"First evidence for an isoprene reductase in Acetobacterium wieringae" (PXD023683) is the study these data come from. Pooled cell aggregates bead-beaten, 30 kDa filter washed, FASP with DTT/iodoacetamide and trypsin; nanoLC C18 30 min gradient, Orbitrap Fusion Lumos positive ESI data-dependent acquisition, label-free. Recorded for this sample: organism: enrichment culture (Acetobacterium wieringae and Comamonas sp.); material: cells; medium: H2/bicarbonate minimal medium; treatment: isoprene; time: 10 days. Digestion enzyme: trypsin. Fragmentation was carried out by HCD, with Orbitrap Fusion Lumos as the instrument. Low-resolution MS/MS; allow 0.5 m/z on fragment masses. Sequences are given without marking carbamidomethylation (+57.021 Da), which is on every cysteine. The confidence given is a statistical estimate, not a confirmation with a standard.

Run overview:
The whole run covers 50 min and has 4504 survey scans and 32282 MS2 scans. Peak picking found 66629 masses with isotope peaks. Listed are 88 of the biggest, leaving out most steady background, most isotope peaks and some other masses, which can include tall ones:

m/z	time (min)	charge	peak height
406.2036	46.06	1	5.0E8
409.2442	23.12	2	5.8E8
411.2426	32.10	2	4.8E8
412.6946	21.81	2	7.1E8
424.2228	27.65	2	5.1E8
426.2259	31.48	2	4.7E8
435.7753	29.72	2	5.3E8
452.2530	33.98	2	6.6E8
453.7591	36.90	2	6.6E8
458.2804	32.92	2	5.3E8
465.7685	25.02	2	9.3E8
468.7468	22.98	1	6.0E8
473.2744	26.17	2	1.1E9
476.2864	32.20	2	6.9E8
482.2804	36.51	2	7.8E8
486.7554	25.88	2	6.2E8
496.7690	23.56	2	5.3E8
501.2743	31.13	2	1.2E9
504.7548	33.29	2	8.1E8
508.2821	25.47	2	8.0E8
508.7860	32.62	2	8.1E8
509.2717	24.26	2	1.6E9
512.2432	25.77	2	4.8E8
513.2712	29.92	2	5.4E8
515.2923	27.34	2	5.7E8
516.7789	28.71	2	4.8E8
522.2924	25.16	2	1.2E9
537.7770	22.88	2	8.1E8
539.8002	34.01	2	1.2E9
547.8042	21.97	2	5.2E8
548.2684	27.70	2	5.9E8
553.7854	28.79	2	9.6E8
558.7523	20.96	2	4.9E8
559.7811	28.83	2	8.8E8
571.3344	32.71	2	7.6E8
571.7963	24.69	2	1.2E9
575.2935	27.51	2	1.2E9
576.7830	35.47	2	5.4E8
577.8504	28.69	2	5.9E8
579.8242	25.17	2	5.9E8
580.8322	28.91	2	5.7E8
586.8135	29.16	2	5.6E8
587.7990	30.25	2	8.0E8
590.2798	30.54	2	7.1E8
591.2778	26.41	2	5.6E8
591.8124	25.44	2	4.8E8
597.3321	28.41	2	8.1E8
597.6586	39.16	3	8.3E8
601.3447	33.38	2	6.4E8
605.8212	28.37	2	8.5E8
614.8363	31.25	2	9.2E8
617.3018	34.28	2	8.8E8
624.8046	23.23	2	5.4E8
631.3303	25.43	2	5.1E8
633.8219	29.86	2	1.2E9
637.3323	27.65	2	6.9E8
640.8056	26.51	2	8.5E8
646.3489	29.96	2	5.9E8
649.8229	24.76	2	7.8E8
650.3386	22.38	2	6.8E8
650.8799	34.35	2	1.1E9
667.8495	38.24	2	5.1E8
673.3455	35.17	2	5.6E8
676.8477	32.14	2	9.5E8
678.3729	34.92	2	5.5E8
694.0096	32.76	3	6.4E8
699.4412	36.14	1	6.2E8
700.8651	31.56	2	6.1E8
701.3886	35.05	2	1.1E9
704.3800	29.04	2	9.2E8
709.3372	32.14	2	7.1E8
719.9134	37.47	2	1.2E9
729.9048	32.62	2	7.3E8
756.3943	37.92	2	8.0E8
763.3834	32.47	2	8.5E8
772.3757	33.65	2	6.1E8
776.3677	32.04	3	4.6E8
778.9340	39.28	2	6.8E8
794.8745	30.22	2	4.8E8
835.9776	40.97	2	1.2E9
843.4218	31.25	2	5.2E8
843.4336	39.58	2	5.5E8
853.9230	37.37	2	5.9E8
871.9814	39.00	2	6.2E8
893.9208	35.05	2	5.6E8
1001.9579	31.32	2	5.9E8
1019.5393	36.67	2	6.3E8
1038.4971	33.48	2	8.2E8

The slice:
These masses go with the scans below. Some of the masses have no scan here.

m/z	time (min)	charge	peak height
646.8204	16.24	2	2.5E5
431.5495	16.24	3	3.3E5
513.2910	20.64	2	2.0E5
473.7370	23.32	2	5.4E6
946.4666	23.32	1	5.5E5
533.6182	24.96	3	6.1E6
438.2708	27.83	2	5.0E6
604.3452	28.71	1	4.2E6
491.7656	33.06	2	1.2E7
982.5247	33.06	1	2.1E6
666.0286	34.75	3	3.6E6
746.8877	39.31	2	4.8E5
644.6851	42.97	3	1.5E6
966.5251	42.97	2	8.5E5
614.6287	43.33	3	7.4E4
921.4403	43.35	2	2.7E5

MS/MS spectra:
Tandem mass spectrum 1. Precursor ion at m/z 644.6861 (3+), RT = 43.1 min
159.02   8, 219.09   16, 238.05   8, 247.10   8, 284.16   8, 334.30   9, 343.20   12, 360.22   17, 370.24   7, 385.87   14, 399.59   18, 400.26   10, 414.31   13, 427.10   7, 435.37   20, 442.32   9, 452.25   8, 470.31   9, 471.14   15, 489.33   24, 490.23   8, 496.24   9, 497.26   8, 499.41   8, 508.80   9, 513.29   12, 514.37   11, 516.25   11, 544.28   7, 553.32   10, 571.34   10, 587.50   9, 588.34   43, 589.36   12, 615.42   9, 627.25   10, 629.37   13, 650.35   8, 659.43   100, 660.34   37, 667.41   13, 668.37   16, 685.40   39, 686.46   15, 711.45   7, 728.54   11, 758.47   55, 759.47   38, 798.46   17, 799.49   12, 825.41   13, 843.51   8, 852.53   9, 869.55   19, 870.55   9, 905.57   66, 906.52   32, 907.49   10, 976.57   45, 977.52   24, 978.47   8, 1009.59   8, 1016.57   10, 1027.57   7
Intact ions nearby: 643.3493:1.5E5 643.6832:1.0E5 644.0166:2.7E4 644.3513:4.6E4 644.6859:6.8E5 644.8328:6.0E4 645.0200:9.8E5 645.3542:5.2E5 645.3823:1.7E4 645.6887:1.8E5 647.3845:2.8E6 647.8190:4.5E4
Ions assigned: y3 = 360.22, y4 = 489.33, y5 = 588.34, y6 = 659.43, y7 = 758.47, y8 = 905.57, y9 = 976.57, b2 = 159.02, b5 = 414.31, b9 = 843.51, b11 = 1027.57, y3-17 = 343.20, y5-17 = 571.34, b8-18 = 711.45, b9-18 = 825.41, b11-18 = 1009.59, y4 iso1 = 490.23, y5 iso1 = 589.36, y6 iso1 = 660.34, y8 iso1 = 906.52, y9 iso1 = 977.52
Proposed peptides: {"GTPASTLTNIAFVAVENVK": 0.99}

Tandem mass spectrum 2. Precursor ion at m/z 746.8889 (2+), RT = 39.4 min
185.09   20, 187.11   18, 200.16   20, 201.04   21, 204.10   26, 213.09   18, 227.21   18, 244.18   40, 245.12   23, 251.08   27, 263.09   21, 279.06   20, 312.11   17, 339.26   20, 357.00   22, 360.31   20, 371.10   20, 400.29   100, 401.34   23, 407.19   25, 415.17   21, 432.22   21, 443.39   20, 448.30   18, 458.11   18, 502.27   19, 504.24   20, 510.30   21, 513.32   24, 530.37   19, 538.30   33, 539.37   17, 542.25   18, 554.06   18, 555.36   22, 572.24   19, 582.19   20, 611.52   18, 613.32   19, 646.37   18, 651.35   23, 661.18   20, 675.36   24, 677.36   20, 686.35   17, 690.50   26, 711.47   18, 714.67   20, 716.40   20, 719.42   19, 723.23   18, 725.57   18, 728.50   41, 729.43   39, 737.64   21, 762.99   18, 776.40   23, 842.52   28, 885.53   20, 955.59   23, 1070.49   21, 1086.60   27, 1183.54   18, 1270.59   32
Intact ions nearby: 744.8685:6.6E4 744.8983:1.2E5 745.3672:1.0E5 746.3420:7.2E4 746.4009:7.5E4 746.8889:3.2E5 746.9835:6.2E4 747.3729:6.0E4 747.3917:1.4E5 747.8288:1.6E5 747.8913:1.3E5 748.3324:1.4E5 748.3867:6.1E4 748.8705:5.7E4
Ions assigned: y2 = 204.10, y4 = 400.29, y5 = 513.32, y8 = 842.52, y9 = 955.59, y10 = 1086.60, b2 = 279.06, b3 = 407.19, b4 = 538.30, b5 = 651.35, y2-17 = 187.11, a2 = 251.08, a4 = 510.30, y4 iso1 = 401.34
Proposed peptides: {"N[+0.9840]YQMLEVTIPVGK": 0.98}

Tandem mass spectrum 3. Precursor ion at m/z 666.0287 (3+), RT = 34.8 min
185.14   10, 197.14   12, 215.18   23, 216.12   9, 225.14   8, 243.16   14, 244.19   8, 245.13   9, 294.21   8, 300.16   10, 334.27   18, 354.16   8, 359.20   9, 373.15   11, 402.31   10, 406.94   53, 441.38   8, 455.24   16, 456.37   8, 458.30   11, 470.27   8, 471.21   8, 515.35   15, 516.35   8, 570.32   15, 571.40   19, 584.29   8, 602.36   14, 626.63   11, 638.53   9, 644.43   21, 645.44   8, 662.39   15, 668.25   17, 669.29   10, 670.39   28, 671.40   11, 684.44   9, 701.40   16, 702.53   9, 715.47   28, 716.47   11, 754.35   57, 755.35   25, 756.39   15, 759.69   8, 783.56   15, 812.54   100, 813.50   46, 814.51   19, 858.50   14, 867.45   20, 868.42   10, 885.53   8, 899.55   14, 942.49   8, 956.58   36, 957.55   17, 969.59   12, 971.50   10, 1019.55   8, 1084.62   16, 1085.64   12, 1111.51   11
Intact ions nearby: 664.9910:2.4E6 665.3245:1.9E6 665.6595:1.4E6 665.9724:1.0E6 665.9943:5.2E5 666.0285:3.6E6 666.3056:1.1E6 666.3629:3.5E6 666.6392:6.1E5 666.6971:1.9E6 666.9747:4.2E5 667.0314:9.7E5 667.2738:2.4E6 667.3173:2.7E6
Ions assigned: y3 = 402.31, y4 = 515.35, y5 = 644.43, y6 = 715.47, y7 = 812.54, y7^2 = 406.94, y8 = 899.55, y9 = 956.58, y11 = 1084.62, b3 = 359.20, b4 = 458.30, b5 = 571.40, b6 = 670.39, b7 = 783.56, b9 = 969.59, y5 iso1 = 645.44, b6 iso1 = 671.40, y6 iso1 = 716.47, y7 iso1 = 813.50, y9 iso1 = 957.55, y11 iso1 = 1085.64
Proposed peptides: {"DKDVIVIEGAGSPAEINLR": 0.99}

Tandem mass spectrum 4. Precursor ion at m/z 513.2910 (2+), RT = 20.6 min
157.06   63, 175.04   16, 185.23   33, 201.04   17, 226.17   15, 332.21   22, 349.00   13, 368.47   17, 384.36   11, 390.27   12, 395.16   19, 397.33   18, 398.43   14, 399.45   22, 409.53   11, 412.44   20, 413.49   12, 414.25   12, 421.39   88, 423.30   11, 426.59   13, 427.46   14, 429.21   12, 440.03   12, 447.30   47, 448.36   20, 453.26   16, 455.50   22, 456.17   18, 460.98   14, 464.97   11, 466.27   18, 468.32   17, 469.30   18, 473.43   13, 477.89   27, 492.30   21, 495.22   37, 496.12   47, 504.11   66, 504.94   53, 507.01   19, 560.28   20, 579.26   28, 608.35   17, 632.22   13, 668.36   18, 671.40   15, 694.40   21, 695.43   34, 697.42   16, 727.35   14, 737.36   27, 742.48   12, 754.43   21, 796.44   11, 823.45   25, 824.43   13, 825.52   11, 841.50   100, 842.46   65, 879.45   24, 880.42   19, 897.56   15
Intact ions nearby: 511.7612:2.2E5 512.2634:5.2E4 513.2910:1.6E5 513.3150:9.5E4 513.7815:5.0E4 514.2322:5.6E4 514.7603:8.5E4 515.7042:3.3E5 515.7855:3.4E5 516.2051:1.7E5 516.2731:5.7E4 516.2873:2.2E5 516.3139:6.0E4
Ions assigned: y3 = 332.21, y4 = 447.30, y5 = 560.28, y6 = 697.42, y7 = 754.43, y8 = 841.50, y8^2 = 421.39, y9^2 = 477.89, b2 = 185.23, b5 = 466.27, b6 = 579.26, b7 = 694.40, b9 = 879.45, y7-17 = 737.36, y8-18 = 823.45, a2 = 157.06, precursor-18^2 = 504.11, y4 iso1 = 448.36, y8 iso1 = 842.46
Proposed peptides: {"AISGHLN[+0.9840]GKK": 0.99}

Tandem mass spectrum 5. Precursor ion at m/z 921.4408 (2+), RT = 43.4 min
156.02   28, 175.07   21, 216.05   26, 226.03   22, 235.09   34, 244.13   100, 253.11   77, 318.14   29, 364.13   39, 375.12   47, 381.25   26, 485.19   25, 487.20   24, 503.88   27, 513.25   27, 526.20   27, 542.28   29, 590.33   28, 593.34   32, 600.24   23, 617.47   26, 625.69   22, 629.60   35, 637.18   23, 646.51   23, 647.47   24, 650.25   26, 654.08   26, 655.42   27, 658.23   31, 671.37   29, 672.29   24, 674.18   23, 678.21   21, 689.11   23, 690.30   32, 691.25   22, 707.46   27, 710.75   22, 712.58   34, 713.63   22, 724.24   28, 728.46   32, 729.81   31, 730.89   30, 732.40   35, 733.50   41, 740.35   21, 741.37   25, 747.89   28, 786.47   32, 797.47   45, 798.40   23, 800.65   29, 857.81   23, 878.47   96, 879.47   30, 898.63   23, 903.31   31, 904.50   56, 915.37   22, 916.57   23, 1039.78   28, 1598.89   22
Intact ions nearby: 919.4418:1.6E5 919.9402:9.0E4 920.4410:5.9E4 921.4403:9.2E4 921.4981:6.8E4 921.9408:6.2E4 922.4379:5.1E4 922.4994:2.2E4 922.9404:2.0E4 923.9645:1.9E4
Ions assigned: y1 = 156.02, y2 = 253.11, y3 = 381.25, y5 = 593.34, y6 = 740.35, y7 = 797.47, y14 = 1598.89, b2 = 244.13, b3 = 375.12, b6 = 674.18, y2-18 = 235.09, y3-17 = 364.13, b2-18 = 226.03, b8-17 = 915.37, a2 = 216.05, y7 iso1 = 798.40
Proposed peptides: {"NEMADLEELGFLVQPH": 0.99}

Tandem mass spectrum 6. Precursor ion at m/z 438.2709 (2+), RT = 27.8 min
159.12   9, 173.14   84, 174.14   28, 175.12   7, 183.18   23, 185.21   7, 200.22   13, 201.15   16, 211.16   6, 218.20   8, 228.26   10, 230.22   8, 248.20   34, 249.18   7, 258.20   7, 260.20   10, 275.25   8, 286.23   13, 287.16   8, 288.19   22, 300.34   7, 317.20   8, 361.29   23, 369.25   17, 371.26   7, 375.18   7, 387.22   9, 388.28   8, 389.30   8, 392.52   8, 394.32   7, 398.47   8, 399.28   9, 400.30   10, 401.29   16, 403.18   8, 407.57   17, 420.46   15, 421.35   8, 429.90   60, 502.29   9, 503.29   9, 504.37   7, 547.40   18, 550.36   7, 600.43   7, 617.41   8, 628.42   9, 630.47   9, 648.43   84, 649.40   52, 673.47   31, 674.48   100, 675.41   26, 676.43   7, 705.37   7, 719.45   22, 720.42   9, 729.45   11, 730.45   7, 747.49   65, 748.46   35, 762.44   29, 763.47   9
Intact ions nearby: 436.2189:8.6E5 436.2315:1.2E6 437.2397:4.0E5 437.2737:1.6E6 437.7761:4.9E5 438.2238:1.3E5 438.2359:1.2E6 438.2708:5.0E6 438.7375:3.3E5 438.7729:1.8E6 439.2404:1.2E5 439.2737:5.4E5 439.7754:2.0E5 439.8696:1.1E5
Ions assigned: y2 = 248.20, y3 = 361.29, y4 = 547.40, y5 = 648.43, y6 = 747.49, b2 = 228.26, b5 = 628.42, b6 = 729.45, y2-18 = 230.22, b2-17 = 211.16, a2 = 200.22, a5 = 600.43, immonium W = 159.12, y6 iso1 = 748.46
Proposed peptides: {"KVTWLTK": 0.95}

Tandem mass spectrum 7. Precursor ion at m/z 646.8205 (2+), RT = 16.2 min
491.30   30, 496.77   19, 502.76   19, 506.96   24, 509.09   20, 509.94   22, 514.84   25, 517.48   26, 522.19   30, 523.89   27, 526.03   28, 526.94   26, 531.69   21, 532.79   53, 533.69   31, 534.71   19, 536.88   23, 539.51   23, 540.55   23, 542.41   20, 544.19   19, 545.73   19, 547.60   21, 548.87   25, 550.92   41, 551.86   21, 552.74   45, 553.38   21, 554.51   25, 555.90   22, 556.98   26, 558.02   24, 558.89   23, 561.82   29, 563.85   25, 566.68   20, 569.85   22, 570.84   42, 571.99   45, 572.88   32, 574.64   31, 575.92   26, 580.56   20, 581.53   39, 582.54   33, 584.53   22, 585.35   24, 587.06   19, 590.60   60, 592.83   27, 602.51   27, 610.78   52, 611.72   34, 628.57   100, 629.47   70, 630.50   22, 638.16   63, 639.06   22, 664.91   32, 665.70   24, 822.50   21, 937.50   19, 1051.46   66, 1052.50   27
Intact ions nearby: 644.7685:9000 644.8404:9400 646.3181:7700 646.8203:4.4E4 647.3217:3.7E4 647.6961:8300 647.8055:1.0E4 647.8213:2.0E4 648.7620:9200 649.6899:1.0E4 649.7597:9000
Ions assigned: y4 = 491.30, y5 = 628.57, y7 = 822.50, y8 = 937.50, y9 = 1051.46, y10^2 = 590.60, precursor-18^2 = 638.16, y9 iso1 = 1052.50
Proposed peptides: {"IKNDGHHTNEK": 0.99}

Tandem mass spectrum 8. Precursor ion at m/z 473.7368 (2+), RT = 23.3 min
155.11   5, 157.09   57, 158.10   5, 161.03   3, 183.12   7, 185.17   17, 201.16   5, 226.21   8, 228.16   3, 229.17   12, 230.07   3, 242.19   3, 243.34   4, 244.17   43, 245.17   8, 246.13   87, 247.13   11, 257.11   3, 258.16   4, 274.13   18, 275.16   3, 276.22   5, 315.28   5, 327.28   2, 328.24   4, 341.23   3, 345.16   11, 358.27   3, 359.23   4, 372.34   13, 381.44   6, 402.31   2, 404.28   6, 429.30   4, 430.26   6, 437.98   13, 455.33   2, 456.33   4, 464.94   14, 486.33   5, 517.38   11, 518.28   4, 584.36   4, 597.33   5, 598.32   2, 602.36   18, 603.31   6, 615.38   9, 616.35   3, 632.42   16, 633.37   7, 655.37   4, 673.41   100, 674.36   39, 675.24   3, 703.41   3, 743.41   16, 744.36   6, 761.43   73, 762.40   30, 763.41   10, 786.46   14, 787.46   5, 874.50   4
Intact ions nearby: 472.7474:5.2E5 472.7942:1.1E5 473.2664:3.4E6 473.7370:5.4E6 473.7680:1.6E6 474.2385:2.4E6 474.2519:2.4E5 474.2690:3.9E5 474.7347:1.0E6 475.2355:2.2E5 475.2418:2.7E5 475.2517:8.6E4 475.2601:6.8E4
Ions assigned: y2 = 244.17, y3 = 315.28, y4 = 372.34, y6 = 602.36, y7 = 673.41, y8 = 786.46, b2 = 274.13, b3 = 345.16, b6 = 632.42, b7 = 703.41, y2-18 = 226.21, y5-18 = 455.33, y6-18 = 584.36, y7-18 = 655.37, b3-18 = 327.28, a2 = 246.13, precursor-18^2 = 464.94, y6 iso1 = 603.31, b6 iso1 = 633.37, y7 iso1 = 674.36, y8 iso1 = 787.46
Proposed peptides: {"CLAETGAPK": 0.99}

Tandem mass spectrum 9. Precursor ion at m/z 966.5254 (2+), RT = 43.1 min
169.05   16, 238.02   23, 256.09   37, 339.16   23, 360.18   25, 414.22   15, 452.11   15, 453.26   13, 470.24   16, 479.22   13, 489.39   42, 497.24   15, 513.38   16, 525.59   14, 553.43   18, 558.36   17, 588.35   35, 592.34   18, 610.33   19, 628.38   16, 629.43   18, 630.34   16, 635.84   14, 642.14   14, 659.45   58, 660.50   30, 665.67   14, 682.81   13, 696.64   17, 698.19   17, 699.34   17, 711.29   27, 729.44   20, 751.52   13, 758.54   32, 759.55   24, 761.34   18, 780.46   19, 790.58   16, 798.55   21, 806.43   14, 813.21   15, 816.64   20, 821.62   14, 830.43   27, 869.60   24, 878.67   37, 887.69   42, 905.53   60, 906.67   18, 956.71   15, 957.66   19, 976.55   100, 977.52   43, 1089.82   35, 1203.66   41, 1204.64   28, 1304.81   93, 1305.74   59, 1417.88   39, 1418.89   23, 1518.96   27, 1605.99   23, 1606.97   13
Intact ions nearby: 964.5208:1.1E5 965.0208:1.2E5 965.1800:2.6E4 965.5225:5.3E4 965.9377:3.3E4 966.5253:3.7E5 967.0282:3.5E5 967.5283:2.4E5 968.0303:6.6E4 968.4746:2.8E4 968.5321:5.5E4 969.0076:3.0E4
The same neutral mass as scan 1, in a different charge state and at about the same time. Shared peaks include scan 1's b5, y3, y4, y5, y6, y7, y8 and y9.
Ions assigned: y3 = 360.18, y4 = 489.39, y5 = 588.35, y6 = 659.45, y7 = 758.54, y8 = 905.53, y9 = 976.55, y10 = 1089.82, y11 = 1203.66, y12 = 1304.81, y13 = 1417.88, y14 = 1518.96, y15 = 1605.99, y17^2 = 887.69, b3 = 256.09, b5 = 414.22, b7 = 628.38, b8 = 729.44, b10 = 956.71, y17-18^2 = 878.67, b3-18 = 238.02, b6-18 = 497.24, b7-18 = 610.33, b8-18 = 711.29, precursor-18^2 = 957.66, y6 iso1 = 660.50, y8 iso1 = 906.67, y9 iso1 = 977.52, y11 iso1 = 1204.64, y12 iso1 = 1305.74, y13 iso1 = 1418.89, y15 iso1 = 1606.97
Proposed peptides: {"GTPASTLTNIAFVAVENVK": 0.99}

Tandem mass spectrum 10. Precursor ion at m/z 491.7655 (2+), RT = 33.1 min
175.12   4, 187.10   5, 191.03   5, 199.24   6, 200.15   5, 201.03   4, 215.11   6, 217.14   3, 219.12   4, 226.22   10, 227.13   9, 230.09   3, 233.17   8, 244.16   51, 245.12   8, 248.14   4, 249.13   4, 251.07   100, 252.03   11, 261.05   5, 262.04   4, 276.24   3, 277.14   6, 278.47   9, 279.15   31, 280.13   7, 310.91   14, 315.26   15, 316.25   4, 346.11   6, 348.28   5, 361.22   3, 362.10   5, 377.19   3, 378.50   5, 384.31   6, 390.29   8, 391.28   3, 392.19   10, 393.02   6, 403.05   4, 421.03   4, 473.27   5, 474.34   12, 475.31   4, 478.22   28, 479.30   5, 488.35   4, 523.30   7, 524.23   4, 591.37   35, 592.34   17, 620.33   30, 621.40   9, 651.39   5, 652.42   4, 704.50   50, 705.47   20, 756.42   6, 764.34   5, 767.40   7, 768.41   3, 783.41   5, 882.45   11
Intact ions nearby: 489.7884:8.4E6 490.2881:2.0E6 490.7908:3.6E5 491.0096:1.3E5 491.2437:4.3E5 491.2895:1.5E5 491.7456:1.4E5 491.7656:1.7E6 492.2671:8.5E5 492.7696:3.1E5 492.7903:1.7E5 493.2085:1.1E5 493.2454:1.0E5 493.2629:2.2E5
Ions assigned: y2 = 244.16, y3 = 315.26, y4 = 478.22, y5 = 591.37, y6 = 704.50, b2 = 279.15, b3 = 392.19, y2-18 = 226.22, b2-18 = 261.05, a2 = 251.07, y4 iso1 = 479.30, y5 iso1 = 592.34, y6 iso1 = 705.47
Proposed peptides: {"DYLIYAPK": 0.99}

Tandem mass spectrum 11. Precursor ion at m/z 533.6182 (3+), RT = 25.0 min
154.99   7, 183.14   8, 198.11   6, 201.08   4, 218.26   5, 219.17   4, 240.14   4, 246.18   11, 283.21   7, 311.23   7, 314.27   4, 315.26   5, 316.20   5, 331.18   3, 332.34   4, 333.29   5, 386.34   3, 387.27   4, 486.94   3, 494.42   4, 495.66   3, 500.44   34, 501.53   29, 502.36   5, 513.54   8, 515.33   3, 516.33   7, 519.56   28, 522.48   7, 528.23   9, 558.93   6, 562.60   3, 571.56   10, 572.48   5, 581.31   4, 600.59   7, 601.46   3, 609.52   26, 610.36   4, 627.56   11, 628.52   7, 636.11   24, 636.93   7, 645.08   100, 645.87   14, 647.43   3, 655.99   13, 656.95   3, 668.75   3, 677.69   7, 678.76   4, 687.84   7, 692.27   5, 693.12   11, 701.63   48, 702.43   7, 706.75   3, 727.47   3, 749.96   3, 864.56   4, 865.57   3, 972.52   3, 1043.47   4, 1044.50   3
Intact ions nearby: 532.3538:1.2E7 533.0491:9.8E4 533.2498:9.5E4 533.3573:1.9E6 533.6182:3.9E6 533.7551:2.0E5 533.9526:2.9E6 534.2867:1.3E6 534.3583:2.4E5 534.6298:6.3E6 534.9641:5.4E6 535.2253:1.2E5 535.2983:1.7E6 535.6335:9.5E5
Ions assigned: y2 = 246.18, y5 = 571.56, y6 = 727.47, y7 = 864.56, y9^2 = 558.93, y10^2 = 609.52, y11^2 = 645.08, y12^2 = 701.63, y13^2 = 749.96, y13^3 = 500.44, b2 = 198.11, b3 = 311.23, y11-18^2 = 636.11, y7 iso1 = 865.57
Proposed peptides: {"[+43.0058]-GPIATDHHRPVEVK": 0.80}

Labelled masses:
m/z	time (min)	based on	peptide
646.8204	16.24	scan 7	IKNDGHHTNEK
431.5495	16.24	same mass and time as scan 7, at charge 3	IKNDGHHTNEK
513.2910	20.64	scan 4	AISGHLN[+0.9840]GKK
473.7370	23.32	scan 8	CLAETGAPK
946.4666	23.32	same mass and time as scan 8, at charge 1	CLAETGAPK
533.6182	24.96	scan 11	[+43.0058]-GPIATDHHRPVEVK (uncertain)
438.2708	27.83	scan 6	KVTWLTK
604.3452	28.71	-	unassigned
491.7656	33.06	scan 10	DYLIYAPK
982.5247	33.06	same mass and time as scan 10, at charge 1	DYLIYAPK
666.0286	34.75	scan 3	DKDVIVIEGAGSPAEINLR
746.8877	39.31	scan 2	N[+0.9840]YQMLEVTIPVGK
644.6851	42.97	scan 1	GTPASTLTNIAFVAVENVK
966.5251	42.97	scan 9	GTPASTLTNIAFVAVENVK
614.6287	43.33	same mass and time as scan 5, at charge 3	NEMADLEELGFLVQPH
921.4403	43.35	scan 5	NEMADLEELGFLVQPH